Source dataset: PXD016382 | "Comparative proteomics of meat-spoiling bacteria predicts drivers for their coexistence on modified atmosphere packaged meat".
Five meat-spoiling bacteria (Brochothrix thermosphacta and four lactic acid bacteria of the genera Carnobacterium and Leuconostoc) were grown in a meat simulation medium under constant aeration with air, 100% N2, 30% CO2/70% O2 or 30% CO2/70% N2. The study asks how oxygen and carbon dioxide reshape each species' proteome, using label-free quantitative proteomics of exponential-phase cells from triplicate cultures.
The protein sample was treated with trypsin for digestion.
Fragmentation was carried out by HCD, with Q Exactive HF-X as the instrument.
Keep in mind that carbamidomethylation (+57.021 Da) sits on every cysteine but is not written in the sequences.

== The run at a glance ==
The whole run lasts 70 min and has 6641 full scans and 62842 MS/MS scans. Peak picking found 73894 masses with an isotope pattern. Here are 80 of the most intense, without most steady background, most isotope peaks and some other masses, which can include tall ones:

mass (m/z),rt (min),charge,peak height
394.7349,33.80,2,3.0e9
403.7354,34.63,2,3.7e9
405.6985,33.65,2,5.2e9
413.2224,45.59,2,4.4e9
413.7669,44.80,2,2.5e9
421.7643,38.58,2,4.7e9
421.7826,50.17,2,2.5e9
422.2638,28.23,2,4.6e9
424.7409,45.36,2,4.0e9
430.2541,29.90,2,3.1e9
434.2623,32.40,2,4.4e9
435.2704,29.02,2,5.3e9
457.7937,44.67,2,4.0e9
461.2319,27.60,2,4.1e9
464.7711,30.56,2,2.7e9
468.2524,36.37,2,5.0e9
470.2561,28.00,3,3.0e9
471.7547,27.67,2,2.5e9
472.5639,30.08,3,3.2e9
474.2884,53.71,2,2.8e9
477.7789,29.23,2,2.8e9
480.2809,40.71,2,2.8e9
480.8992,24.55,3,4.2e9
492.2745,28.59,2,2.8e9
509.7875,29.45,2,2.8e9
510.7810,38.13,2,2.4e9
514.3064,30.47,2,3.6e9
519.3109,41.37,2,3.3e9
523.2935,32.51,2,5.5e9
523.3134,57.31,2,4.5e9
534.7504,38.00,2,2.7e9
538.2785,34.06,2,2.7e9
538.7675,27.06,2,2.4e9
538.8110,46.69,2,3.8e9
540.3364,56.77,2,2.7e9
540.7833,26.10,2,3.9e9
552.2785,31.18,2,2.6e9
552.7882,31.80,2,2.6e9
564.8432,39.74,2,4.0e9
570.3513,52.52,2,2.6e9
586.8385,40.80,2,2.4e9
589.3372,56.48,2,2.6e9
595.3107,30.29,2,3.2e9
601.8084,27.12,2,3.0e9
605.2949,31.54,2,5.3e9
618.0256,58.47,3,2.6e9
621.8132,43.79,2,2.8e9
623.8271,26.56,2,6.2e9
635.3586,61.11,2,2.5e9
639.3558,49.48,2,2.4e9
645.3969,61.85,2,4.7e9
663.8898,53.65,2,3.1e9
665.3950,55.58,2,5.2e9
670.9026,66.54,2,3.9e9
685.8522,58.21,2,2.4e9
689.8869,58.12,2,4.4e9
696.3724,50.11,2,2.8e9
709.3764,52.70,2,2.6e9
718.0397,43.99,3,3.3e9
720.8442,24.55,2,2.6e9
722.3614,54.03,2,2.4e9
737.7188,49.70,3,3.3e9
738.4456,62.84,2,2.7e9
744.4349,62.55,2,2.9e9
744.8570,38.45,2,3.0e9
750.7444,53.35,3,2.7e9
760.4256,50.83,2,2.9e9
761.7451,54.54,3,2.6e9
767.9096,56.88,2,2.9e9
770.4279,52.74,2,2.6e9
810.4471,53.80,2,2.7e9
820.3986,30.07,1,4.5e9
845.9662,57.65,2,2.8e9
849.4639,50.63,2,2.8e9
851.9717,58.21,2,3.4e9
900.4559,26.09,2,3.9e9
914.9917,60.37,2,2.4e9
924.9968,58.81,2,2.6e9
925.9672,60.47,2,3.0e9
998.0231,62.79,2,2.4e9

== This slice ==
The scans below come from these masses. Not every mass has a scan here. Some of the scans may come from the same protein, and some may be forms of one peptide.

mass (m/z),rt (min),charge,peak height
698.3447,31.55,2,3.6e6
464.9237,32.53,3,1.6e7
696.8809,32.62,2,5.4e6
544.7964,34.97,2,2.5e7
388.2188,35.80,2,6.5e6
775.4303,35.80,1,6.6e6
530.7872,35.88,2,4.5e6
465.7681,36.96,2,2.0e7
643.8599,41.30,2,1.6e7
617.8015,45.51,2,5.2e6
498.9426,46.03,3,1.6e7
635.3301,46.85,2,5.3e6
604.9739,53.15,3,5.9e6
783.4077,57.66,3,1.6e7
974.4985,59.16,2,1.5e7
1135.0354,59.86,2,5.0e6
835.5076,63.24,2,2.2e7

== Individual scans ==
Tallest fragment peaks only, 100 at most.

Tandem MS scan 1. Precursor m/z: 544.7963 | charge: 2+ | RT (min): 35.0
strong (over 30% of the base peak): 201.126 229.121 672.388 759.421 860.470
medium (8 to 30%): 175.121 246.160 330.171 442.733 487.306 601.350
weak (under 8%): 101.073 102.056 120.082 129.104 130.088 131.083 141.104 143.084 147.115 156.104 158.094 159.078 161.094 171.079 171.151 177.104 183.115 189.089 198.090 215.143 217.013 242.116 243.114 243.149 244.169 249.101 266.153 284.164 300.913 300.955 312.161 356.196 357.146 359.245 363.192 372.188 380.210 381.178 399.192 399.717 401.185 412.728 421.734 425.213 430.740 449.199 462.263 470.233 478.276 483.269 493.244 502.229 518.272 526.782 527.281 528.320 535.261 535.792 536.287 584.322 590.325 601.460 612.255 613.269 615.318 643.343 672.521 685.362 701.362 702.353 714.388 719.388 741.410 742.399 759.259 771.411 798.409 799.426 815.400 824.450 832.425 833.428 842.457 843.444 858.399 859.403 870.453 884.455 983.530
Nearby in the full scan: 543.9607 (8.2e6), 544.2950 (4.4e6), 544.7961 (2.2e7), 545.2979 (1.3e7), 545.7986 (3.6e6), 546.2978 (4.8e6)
Top candidate: DLTSANQIAR
Confidence in the match: confident, 99%
Lower-ranked matches: none found
Ions assigned: 101.073 [imm Q]; 131.083 [int(SA-CO)]; 158.094 [y1-NH3]; 159.078 [int(SA)]; 161.094 [int(TS-CO)]; 171.079 [int(TS-H2O)]; 175.121 [y1]; 189.089 [int(TS)]; 201.126 [a2]; 215.143 [int(LT)]; 229.121 [b2]; 243.114 [int(NQ)]; 246.160 [y2]; 312.161 [b3-H2O]; 330.171 [b3]; 356.196 [int(NQI)]; 359.245 [y3]; 380.210 [y7(2+)]; 399.192 [b4-H2O]; 401.185 [int(SANQ)]; 421.734 [y8-H2O(2+)]; 430.740 [y8(2+)]; 470.233 [b5-H2O]; 478.276 [y9-H2O(2+)]; 487.306 [y4]; 535.792 [prec-H2O(2+)]; 536.287 [prec-NH3(2+)]; 584.322 [y5-NH3]; 601.350 [y5]; 672.388 [y6]; 741.410 [y7-H2O]; 742.399 [y7-NH3]; 759.421 [y7]; 842.457 [y8-H2O]; 843.444 [y8-NH3]; 860.470 [y8]
Probably mixed in: NKEIEALNQQVSEK, 3+, precursor 543.96. Ions: 147.115 [y1]; 243.149 [b2]; 363.192 [y3]; 462.263 [y4]; 590.325 [y5]; 685.362 [b6]; 832.425 [y7]

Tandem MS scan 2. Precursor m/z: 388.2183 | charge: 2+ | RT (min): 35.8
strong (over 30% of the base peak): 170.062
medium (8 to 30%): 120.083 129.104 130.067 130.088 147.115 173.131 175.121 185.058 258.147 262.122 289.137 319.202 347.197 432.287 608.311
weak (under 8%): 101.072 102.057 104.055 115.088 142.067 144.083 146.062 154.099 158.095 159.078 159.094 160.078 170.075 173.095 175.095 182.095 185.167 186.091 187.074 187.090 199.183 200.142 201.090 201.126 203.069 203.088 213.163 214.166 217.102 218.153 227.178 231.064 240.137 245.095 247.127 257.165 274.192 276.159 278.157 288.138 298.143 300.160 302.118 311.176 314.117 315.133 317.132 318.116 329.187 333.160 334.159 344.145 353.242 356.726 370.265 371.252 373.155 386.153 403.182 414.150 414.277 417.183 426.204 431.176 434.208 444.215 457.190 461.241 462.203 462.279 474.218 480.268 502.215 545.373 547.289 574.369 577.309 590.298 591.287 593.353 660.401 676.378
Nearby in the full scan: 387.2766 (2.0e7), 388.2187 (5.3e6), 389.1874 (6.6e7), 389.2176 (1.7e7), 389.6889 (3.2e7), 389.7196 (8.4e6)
Top candidate: DDLLTAK
Confidence in the match: confident, 99%
Lower-ranked matches: none found
Ions assigned: 129.104 [y1-H2O]; 130.088 [y1-NH3]; 147.115 [y1]; 200.142 [y2-H2O]; 201.126 [y2-NH3]; 203.069 [a2]; 218.153 [y2]; 231.064 [b2]; 319.202 [y3]; 414.277 [y4-H2O]; 432.287 [y4]; 545.373 [y5]; 660.401 [y6]

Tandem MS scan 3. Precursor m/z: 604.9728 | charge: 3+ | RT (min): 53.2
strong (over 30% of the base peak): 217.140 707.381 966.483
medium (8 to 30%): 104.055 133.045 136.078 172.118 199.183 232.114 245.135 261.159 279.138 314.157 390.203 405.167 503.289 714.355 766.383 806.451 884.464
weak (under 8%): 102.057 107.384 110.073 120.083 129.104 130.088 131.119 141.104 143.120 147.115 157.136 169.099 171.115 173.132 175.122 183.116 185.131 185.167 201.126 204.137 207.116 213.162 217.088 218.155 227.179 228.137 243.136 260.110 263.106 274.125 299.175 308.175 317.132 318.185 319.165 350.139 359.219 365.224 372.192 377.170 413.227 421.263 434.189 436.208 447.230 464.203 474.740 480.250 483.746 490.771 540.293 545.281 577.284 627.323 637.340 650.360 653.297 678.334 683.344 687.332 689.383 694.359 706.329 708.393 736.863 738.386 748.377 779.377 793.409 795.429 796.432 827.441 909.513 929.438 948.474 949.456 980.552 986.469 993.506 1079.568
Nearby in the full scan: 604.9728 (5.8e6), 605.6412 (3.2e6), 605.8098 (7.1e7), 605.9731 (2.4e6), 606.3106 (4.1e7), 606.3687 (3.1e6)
Top candidate: LGHLSEEYGLSFDFAK
Confidence in the match: confident, 99%
Lower-ranked matches: none found
Ions assigned: 102.057 [imm E]; 110.073 [imm H]; 120.083 [imm F]; 129.104 [y1-H2O]; 130.088 [y1-NH3]; 136.078 [imm Y]; 143.120 [a2]; 147.115 [y1]; 171.115 [b2]; 183.116 [y3(2+)]; 201.126 [y2-NH3]; 218.155 [y2]; 232.114 [y4-NH3(2+)]; 308.175 [b3]; 350.139 [int(EYG)]; 365.224 [y3]; 421.263 [b4]; 480.250 [y4]; 627.323 [y5]; 637.340 [b6]; 714.355 [y6]; 738.386 [a7]; 748.377 [b7-H2O]; 766.383 [b7]; 827.441 [y7]; 884.464 [y8]; 929.438 [b8]; 986.469 [b9]

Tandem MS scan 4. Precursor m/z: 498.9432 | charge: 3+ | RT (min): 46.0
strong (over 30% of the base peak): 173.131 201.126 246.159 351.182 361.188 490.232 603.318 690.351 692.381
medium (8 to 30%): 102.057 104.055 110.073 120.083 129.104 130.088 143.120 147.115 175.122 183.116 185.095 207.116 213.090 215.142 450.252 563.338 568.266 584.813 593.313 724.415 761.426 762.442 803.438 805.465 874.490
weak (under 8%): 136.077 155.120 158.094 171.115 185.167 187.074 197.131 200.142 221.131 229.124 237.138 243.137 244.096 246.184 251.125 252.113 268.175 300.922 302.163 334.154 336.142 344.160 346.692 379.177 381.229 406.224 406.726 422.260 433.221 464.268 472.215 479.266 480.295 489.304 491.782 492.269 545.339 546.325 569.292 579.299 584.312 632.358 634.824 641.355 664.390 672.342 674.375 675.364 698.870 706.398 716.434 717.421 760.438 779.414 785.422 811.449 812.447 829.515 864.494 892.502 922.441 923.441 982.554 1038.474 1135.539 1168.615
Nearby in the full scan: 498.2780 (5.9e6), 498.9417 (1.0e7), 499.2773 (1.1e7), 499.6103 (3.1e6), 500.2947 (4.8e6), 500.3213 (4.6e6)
Top candidate: VNHVLELSLEDAR
Confidence in the match: confident, 99%
Lower-ranked matches: none found
Ions assigned: 102.057 [imm E]; 110.073 [imm H]; 158.094 [y1-NH3]; 173.131 [int(LS-CO)]; 175.122 [y1]; 183.116 [int(LS-H2O)]; 187.074 [int(DA)]; 201.126 [int(LS)]; 215.142 [int(LE-CO)]; 237.138 [int(HV)]; 243.137 [int(LE)]; 246.159 [y2]; 252.113 [int(NH)]; 302.163 [y5(2+)]; 334.154 [b3-NH3]; 344.160 [y3-NH3]; 346.692 [b6(2+)]; 351.182 [b3]; 361.188 [y3]; 422.260 [a4]; 433.221 [b4-NH3]; 450.252 [b4]; 464.268 [int(NHVL)]; 479.266 [int(HVLE)]; 490.232 [y4]; 563.338 [b5]; 603.318 [y5]; 641.355 [y11(2+)]; 664.390 [a6]; 672.342 [y6-H2O]; 674.375 [b6-H2O]; 690.351 [y6]; 692.381 [b6]; 785.422 [y7-H2O]; 803.438 [y7]; 805.465 [b7]; 874.490 [b8-H2O]; 892.502 [b8]

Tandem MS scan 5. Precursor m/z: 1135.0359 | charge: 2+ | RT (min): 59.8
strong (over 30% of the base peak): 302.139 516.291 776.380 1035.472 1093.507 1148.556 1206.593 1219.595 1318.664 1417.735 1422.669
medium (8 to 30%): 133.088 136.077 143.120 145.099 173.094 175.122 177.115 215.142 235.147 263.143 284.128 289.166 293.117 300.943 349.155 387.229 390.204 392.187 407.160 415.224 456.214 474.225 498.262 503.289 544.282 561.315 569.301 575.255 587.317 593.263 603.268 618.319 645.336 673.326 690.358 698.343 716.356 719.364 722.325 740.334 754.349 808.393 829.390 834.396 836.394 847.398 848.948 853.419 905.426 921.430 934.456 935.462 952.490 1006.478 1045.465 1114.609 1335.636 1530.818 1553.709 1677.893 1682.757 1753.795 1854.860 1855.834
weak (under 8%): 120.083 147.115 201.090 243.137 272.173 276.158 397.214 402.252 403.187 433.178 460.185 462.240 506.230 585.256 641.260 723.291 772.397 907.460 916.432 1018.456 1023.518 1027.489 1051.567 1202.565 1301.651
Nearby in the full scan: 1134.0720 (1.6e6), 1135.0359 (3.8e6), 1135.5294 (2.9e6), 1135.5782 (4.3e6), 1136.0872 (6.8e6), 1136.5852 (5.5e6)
Top candidate: TAEITAEMSEISTEMENINR
Confidence in the match: confident, 99%
Lower-ranked matches: none found
Ions assigned: 145.099 [a2]; 173.094 [b2]; 175.122 [y1]; 284.128 [b3-H2O]; 289.166 [y2]; 302.139 [b3]; 387.229 [a4]; 397.214 [b4-H2O]; 402.252 [y3]; 415.224 [b4]; 433.178 [int(TAEM)]; 498.262 [b5-H2O]; 516.291 [y4]; 569.301 [b6-H2O]; 645.336 [y5]; 698.343 [b7-H2O]; 716.356 [b7]; 776.380 [y6]; 829.390 [b8-H2O]; 847.398 [b8]; 905.426 [y7]; 1006.478 [y8]; 1045.465 [b10-H2O]; 1093.507 [y9]; 1206.593 [y10]; 1335.636 [y11]; 1422.669 [y12]; 1553.709 [y13]; 1682.757 [y14]; 1753.795 [y15]; 1854.860 [y16]

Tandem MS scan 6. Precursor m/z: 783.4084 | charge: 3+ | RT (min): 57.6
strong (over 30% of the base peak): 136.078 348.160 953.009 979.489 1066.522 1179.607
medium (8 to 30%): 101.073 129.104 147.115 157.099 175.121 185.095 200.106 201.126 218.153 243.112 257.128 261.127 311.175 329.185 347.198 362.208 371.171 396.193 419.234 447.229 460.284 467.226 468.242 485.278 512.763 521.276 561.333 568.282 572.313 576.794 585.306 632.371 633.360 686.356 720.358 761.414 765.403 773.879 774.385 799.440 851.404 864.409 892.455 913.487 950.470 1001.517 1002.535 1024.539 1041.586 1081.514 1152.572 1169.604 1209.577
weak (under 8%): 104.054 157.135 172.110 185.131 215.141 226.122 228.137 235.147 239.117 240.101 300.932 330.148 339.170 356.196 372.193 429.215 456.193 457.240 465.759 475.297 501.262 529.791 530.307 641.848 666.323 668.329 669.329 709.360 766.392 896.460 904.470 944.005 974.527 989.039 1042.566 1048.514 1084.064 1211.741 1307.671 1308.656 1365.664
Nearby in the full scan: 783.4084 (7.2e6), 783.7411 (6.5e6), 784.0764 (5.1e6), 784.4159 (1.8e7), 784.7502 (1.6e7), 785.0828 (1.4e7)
Top candidate: KNELSNLNQQISSMEATLEAK
Confidence in the match: confident, 99%
Lower-ranked matches: none found
Ions assigned: 101.073 [imm Q]; 104.054 [imm M]; 129.104 [y1-H2O]; 147.115 [y1]; 201.126 [y2-NH3]; 215.141 [int(TL)]; 218.153 [y2]; 226.122 [b2-NH3]; 228.137 [int(NL)]; 243.112 [int(NQ)]; 329.185 [y3-H2O]; 347.198 [y3]; 371.171 [int(NQQ)]; 372.193 [b3]; 429.215 [int(SNLN)]; 460.284 [y4]; 485.278 [b4]; 512.763 [b9-NH3(2+)]; 521.276 [b9(2+)]; 561.333 [y5]; 572.313 [b5]; 576.794 [b10-NH3(2+)]; 585.306 [b10(2+)]; 632.371 [y6]; 641.848 [b11(2+)]; 669.329 [b6-NH3]; 686.356 [b6]; 709.360 [y13-H2O(2+)]; 761.414 [y7]; 766.392 [y14-H2O(2+)]; 799.440 [b7]; 892.455 [y8]; 896.460 [b8-NH3]; 913.487 [b8]; 979.489 [y9]; 1001.517 [b18(2+)]; 1048.514 [y10-H2O]; 1066.522 [y10]; 1152.572 [b10-NH3]; 1169.604 [b10]; 1179.607 [y11]; 1307.671 [y12]
Probably mixed in: QAGVGAMVMSEISER, 2+, precursor 782.89. Ions: 175.121 [y1]; 200.106 [b2]; 257.128 [b3]; 356.196 [b4]; 720.358 [y6]; 851.404 [y7]; 950.470 [y8]; 1081.514 [y9]; 1209.577 [y11]; 1365.664 [y13]

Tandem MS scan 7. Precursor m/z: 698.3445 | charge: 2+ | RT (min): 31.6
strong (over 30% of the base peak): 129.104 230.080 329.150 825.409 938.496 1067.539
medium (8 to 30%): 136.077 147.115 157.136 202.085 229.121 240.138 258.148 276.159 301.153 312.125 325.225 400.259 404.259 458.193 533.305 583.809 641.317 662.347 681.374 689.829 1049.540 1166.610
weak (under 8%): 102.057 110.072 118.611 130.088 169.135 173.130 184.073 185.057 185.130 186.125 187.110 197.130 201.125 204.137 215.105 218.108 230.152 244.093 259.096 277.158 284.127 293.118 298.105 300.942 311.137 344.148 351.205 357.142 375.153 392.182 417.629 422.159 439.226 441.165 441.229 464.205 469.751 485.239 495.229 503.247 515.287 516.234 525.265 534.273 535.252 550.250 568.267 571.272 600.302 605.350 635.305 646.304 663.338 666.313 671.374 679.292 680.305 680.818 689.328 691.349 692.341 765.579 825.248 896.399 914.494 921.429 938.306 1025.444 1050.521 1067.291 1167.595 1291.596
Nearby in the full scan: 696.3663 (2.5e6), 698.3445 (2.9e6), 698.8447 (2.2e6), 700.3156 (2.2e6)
Top candidate: NDVELYEEKEK
Confidence in the match: confident, 99%
Lower-ranked matches: none found
Ions assigned: 102.057 [imm E]; 129.104 [y1-H2O]; 130.088 [y1-NH3]; 136.077 [imm Y]; 147.115 [y1]; 187.110 [int(DV-CO)]; 201.125 [int(VE-CO)]; 202.085 [a2]; 215.105 [int(DV)]; 229.121 [int(VE)]; 230.080 [b2]; 258.148 [y2-H2O]; 259.096 [int(EE)]; 276.159 [y2]; 277.158 [int(LY)]; 293.118 [int(YE)]; 301.153 [a3]; 311.137 [b3-H2O]; 312.125 [b3-NH3]; 329.150 [b3]; 344.148 [int(DVE)]; 404.259 [y3]; 422.159 [int(YEE)]; 441.165 [b4-NH3]; 458.193 [b4]; 469.751 [y7(2+)]; 515.287 [y4-H2O]; 516.234 [int(EEKE)]; 525.265 [y8-H2O(2+)]; 533.305 [y4]; 534.273 [y8(2+)]; 583.809 [y9(2+)]; 641.317 [y10(2+)]; 662.347 [y5]; 689.829 [prec-NH3(2+)]; 825.409 [y6]; 938.496 [y7]; 1050.521 [y8-NH3]; 1067.539 [y8]; 1166.610 [y9]

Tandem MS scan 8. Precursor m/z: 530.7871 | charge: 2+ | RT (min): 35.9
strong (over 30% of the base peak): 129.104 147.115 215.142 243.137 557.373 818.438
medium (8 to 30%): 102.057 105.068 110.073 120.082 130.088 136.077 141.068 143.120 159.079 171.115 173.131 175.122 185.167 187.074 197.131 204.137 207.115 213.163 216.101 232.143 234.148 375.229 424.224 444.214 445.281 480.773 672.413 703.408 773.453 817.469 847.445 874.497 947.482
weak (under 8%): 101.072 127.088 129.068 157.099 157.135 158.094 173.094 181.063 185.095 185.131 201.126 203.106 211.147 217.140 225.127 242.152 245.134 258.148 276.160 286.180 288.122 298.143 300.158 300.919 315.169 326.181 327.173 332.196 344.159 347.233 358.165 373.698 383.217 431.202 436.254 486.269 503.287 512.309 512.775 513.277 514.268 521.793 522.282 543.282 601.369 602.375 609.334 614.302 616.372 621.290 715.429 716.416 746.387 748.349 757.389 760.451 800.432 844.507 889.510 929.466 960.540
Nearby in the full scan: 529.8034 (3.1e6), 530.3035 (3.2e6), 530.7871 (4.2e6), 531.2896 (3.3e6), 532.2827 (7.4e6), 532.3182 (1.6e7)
Top candidate: LEDSLQVEK
Confidence in the match: confident, 99%
Lower-ranked matches: none found
Ions assigned: 101.072 [imm Q]; 102.057 [imm E]; 129.104 [y1-H2O]; 130.088 [y1-NH3]; 147.115 [y1]; 215.142 [a2]; 225.127 [b2-H2O]; 243.137 [b2]; 258.148 [y2-H2O]; 276.160 [y2]; 358.165 [b3]; 375.229 [y3]; 444.214 [int(DSLQ)]; 486.269 [y4-NH3]; 503.287 [y4]; 616.372 [y5]; 703.408 [y6]; 800.432 [y7-H2O]; 818.438 [y7]; 929.466 [y8-H2O]; 947.482 [y8]

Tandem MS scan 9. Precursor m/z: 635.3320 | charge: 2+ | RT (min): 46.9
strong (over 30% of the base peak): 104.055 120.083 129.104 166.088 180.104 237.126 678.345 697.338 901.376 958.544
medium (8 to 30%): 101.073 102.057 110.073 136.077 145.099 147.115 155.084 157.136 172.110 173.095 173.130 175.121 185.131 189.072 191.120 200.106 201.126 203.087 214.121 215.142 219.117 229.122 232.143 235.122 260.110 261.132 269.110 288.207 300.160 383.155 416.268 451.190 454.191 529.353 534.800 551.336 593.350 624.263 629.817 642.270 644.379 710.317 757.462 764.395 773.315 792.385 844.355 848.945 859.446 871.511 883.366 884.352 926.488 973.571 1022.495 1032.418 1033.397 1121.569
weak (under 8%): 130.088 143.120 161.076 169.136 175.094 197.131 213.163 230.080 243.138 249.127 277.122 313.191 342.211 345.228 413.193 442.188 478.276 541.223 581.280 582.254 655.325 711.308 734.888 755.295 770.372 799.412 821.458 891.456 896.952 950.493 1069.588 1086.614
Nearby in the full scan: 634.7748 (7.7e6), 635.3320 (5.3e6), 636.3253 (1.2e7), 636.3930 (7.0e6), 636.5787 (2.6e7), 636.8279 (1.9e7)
Top candidate: TAFEETILSMK
Confidence in the match: confident, 99%
Lower-ranked matches: none found
Ions assigned: 102.057 [imm E]; 104.055 [imm M]; 120.083 [imm F]; 129.104 [y1-H2O]; 130.088 [y1-NH3]; 145.099 [a2]; 147.115 [y1]; 155.084 [b2-H2O]; 173.095 [b2]; 261.132 [y2-NH3]; 478.276 [y4]; 764.395 [a7]; 792.385 [b7]; 821.458 [y7]; 950.493 [y8]
Probably mixed in: LAQSNLDLALGR, 2+, precursor 635.87. Ions: 175.121 [y1]; 185.131 [b2]; 232.143 [y2]; 313.191 [b3]; 345.228 [y3]; 416.268 [y4]; 529.353 [y5]; 644.379 [y6]; 757.462 [y7]; 871.511 [y8]; 958.544 [y9]

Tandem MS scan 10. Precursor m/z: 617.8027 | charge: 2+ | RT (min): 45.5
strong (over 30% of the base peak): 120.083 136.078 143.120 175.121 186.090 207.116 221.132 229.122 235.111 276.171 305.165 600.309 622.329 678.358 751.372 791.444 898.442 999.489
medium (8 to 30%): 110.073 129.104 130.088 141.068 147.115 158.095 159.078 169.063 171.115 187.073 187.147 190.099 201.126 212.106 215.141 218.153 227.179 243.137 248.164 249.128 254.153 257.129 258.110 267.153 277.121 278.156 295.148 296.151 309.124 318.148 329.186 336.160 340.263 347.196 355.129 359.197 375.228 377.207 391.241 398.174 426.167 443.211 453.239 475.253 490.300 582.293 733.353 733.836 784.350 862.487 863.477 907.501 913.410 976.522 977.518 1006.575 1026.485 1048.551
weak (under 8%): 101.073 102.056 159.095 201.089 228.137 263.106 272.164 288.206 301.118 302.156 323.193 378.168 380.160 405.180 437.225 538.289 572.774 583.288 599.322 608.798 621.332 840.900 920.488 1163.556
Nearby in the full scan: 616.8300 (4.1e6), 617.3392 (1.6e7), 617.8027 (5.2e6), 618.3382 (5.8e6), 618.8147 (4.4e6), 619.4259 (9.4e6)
Top candidate: AYTFEFQEAK selected as M+1
Confidence in the match: confident, 99%
Lower-ranked matches: none found
Ions assigned: 101.073 [imm Q]; 102.056 [imm E]; 120.083 [imm F]; 129.104 [y1-H2O]; 130.088 [y1-NH3]; 136.078 [imm Y]; 147.115 [y1]; 201.126 [y2-NH3]; 207.116 [a2]; 218.153 [y2]; 235.111 [b2]; 318.148 [b3-H2O]; 329.186 [y3-H2O]; 336.160 [b3]; 347.196 [y3]; 378.168 [int(TFE)]; 405.180 [int(EFQ)]; 475.253 [y4]; 572.774 [y9-H2O(2+)]; 622.329 [y5]; 751.372 [y6]; 898.442 [y7]; 999.489 [y8]

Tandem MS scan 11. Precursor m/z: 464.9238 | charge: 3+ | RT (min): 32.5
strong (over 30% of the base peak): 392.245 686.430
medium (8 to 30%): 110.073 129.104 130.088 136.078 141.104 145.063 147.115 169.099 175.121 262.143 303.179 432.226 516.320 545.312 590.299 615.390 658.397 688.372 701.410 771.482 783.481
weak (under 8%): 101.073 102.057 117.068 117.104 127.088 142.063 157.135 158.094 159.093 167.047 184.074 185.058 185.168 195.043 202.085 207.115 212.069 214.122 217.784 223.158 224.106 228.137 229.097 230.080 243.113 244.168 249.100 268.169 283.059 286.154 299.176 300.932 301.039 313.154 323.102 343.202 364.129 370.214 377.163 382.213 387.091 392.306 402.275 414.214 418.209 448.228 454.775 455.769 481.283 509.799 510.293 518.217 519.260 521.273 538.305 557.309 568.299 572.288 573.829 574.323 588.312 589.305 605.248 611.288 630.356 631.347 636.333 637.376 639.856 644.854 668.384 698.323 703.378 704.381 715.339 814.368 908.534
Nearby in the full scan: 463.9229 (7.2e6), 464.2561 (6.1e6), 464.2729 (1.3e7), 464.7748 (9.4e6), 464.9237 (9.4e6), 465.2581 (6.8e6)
Top candidate: NNQQHILLEQR
Confidence in the match: confident, 99%
Lower-ranked matches: none found
Ions assigned: 101.073 [imm Q]; 102.057 [imm E]; 110.073 [imm H]; 158.094 [y1-NH3]; 175.121 [y1]; 212.069 [b2-NH3]; 229.097 [b2]; 286.154 [y2-NH3]; 303.179 [y2]; 414.214 [y3-H2O]; 432.226 [y3]; 454.775 [y7(2+)]; 509.799 [y8-H2O(2+)]; 510.293 [y8-NH3(2+)]; 545.312 [y4]; 573.829 [y9-H2O(2+)]; 574.323 [y9-NH3(2+)]; 605.248 [b5-NH3]; 631.347 [y10-NH3(2+)]; 639.856 [y10(2+)]; 658.397 [y5]; 771.482 [y6]
Probably mixed in: KDVSSAVIATDAGR, 3+, precursor 463.93. Ions: 343.202 [b3]; 418.209 [y4]; 519.260 [y5]; 590.299 [y6]; 703.378 [y7]

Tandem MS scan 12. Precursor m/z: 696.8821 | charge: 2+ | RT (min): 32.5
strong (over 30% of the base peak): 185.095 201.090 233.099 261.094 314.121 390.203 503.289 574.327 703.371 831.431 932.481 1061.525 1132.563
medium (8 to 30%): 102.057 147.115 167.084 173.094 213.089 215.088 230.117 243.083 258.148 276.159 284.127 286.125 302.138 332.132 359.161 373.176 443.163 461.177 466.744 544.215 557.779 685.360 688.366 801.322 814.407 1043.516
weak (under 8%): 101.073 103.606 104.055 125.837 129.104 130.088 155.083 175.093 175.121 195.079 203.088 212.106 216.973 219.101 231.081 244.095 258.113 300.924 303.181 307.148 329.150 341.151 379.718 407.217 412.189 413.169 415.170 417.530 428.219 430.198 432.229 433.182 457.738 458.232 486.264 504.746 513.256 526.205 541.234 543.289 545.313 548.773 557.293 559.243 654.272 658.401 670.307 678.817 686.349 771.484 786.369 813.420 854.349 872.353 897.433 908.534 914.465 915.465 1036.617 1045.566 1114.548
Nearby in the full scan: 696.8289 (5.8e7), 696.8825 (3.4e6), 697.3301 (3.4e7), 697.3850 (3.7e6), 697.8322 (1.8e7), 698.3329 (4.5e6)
Same neutral mass as scan 11, at another charge and at about the same time. Recurring here: that scan's y1, y2, y3, y4, y5 and y6.
Top candidate: NNQQHILLEQR
Confidence in the match: fairly confident, 90%
Lower-ranked matches: none found
Ions assigned: 101.073 [imm Q]; 102.057 [imm E]; 175.121 [y1]; 303.181 [y2]; 432.229 [y3]; 545.313 [y4]; 574.327 [y9-NH3(2+)]; 658.401 [y5]; 688.366 [prec-NH3(2+)]; 771.484 [y6]; 831.431 [b7-NH3]; 908.534 [y7]; 1036.617 [y8]
Probably mixed in: EMAETQEALNEK, 2+, precursor 696.83. Ions: 147.115 [y1]; 261.094 [b2]; 276.159 [y2]; 332.132 [b3]; 390.203 [y3]; 461.177 [b4]; 503.289 [y4]; 703.371 [y6]; 932.481 [y8]; 1061.525 [y9]; 1132.563 [y10]

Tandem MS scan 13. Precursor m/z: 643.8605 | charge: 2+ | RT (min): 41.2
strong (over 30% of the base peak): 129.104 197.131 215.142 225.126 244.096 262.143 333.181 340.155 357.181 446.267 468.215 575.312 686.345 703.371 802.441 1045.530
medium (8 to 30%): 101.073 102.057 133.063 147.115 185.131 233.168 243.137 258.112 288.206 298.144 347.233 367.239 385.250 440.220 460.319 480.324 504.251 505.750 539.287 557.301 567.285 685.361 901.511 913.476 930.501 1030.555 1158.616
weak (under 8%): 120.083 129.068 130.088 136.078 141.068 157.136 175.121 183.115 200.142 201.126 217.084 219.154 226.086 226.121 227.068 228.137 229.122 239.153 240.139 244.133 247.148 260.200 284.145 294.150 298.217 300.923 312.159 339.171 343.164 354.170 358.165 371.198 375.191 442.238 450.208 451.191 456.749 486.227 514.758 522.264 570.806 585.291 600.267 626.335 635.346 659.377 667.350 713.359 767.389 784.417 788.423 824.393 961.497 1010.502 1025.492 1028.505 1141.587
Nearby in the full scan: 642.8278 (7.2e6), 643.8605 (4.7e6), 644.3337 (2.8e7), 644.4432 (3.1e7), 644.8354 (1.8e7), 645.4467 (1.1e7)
Top candidate: KQELELEELR
Confidence in the match: fairly confident, 90%
Lower-ranked matches: none found
Ions assigned: 101.073 [imm Q]; 102.057 [imm E]; 175.121 [y1]; 239.153 [b2-H2O]; 240.139 [b2-NH3]; 288.206 [y2]; 570.806 [y9-H2O(2+)]; 635.346 [prec-NH3(2+)]; 659.377 [y5]; 788.423 [y6]; 901.511 [y7]; 1030.555 [y8]; 1141.587 [y9-NH3]; 1158.616 [y9]
Probably mixed in: ELDQVQELADK, 2+, precursor 644.34. Ions: 147.115 [y1]; 243.137 [b2]; 262.143 [y2]; 333.181 [y3]; 358.165 [b3]; 446.267 [y4]; 486.227 [b4]; 575.312 [y5]; 585.291 [b5]; 703.371 [y6]; 713.359 [b6]; 802.441 [y7]; 930.501 [y8]; 1045.530 [y9]

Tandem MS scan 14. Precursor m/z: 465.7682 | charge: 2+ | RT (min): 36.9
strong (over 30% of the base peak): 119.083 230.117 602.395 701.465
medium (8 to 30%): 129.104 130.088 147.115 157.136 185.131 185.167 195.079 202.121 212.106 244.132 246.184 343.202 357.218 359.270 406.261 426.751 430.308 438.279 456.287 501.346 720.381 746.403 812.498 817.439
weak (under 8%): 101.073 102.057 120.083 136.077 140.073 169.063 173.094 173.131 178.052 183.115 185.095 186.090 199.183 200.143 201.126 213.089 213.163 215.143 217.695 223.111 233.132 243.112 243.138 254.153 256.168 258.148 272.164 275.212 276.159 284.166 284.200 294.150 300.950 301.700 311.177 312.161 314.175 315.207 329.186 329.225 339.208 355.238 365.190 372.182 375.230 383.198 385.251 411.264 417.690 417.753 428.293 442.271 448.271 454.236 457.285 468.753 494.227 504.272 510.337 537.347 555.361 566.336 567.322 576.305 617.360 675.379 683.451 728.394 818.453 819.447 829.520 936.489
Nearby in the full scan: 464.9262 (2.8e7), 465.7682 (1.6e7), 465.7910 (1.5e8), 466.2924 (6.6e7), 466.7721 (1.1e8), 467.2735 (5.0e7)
Top candidate: LAEIEVEK
Confidence in the match: fairly confident, 90%
Lower-ranked matches: none found
Ions assigned: 102.057 [imm E]; 129.104 [y1-H2O]; 130.088 [y1-NH3]; 147.115 [y1]; 157.136 [a2]; 185.131 [b2]; 258.148 [y2-H2O]; 276.159 [y2]; 314.175 [b3]; 357.218 [y3-H2O]; 365.190 [y6-NH3(2+)]; 375.230 [y3]; 504.272 [y4]; 617.360 [y5]; 728.394 [y6-H2O]; 746.403 [y6]; 817.439 [y7]
Probably mixed in: TQVTAALVK, 2+, precursor 465.79. Ions: 230.117 [b2]; 246.184 [y2]; 329.186 [b3]; 359.270 [y3]; 430.308 [y4]; 501.346 [y5]; 602.395 [y6]; 701.465 [y7]; 829.520 [y8]

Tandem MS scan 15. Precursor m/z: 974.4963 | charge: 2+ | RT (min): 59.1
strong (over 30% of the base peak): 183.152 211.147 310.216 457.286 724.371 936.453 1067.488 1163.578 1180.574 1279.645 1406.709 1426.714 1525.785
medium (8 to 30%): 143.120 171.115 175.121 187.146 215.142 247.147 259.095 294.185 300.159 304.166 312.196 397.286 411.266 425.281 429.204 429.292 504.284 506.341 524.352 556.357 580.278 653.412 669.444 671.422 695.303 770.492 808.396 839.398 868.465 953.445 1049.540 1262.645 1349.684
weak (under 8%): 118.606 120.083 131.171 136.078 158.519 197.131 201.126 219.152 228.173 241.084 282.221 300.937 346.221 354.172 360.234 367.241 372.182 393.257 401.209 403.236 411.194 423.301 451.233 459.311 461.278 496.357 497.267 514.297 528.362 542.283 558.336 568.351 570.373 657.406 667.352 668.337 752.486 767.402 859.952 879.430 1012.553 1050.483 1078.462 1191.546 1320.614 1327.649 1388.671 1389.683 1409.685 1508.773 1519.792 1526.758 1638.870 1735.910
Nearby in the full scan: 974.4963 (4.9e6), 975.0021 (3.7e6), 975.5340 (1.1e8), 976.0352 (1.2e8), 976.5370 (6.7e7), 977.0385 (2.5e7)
Top candidate: GIEELGSVNLGAIDEFER
Confidence in the match: confident, 99%
Lower-ranked matches: none found
Ions assigned: 120.083 [imm F]; 143.120 [a2]; 171.115 [b2]; 175.121 [y1]; 300.159 [b3]; 304.166 [y2]; 354.172 [int(IEE-H2O)]; 372.182 [int(IEE)]; 401.209 [a4]; 411.194 [b4-H2O]; 429.204 [b4]; 451.233 [y3]; 514.297 [a5]; 542.283 [b5]; 580.278 [y4]; 668.337 [b7-H2O]; 695.303 [y5]; 767.402 [b8-H2O]; 808.396 [y6]; 879.430 [y7]; 936.453 [y8]; 1012.553 [b10]; 1049.540 [y9]; 1163.578 [y10]; 1262.645 [y11]; 1349.684 [y12]; 1389.683 [y13-NH3]; 1406.709 [y13]; 1519.792 [y14]

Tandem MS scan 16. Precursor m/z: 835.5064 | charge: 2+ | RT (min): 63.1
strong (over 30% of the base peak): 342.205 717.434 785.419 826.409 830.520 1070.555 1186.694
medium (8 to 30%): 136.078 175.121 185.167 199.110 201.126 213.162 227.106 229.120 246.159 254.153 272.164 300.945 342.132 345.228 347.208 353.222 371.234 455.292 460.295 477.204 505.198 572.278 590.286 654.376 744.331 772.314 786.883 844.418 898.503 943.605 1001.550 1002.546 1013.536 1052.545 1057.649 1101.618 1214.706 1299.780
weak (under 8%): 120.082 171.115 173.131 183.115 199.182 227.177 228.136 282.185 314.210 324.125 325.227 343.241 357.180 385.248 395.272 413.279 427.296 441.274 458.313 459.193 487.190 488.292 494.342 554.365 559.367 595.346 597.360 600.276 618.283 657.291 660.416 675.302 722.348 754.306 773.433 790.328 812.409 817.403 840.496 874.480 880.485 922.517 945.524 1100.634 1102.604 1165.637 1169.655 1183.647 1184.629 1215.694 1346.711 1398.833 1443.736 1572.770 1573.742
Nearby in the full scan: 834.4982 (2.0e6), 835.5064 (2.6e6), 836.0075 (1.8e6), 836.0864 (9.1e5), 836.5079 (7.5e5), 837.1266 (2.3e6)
Top candidate: VATVIENLLGTTIVAR
Confidence in the match: confident, 99%
Lower-ranked matches: none found
Ions assigned: 171.115 [b2]; 175.121 [y1]; 246.159 [y2]; 254.153 [b3-H2O]; 272.164 [b3]; 314.210 [int(TVI)]; 342.205 [int(VIE)]; 343.241 [a4]; 345.228 [y3]; 353.222 [b4-H2O]; 357.180 [int(IEN)]; 371.234 [b4]; 385.248 [int(ATVI)]; 458.313 [y4]; 559.367 [y5]; 595.346 [b6-H2O]; 660.416 [y6]; 717.434 [y7]; 830.520 [y8]; 840.496 [b8]; 943.605 [y9]; 1057.649 [y10]; 1186.694 [y11]; 1299.780 [y12]

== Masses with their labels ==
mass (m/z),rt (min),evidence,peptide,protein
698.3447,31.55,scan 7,NDVELYEEKEK,smc
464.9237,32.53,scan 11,NNQQHILLEQR,smc
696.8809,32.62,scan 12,NNQQHILLEQR,smc
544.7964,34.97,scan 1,DLTSANQIAR,smc
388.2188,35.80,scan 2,DDLLTAK,smc
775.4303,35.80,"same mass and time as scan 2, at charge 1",DDLLTAK,smc
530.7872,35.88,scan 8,LEDSLQVEK,smc
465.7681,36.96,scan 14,LAEIEVEK,smc
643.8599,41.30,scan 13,KQELELEELR,smc
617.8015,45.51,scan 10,AYTFEFQEAK selected as M+1,smc
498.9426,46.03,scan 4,VNHVLELSLEDAR,smc
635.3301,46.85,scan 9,TAFEETILSMK,smc
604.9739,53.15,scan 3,LGHLSEEYGLSFDFAK,smc
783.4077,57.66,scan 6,KNELSNLNQQISSMEATLEAK,smc
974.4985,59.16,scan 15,GIEELGSVNLGAIDEFER,smc
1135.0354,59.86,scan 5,TAEITAEMSEISTEMENINR,smc
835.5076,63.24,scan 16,VATVIENLLGTTIVAR,smc

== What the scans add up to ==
- Scans 1, 2, 3, 4, 5, 6, 7, 8, 9, 10, 11, 12, 13, 14, 15 and 16: 15 peptides of Chromosome partition protein Smc (smc, A0AAW9JV18). These scans cover residues 613-638, 677-697, 710-719, 734-744, 752-761, 771-790, 837-845, 876-894, 915-925, 943-971, 980-997 and 1010-1016 of its 1190 residues.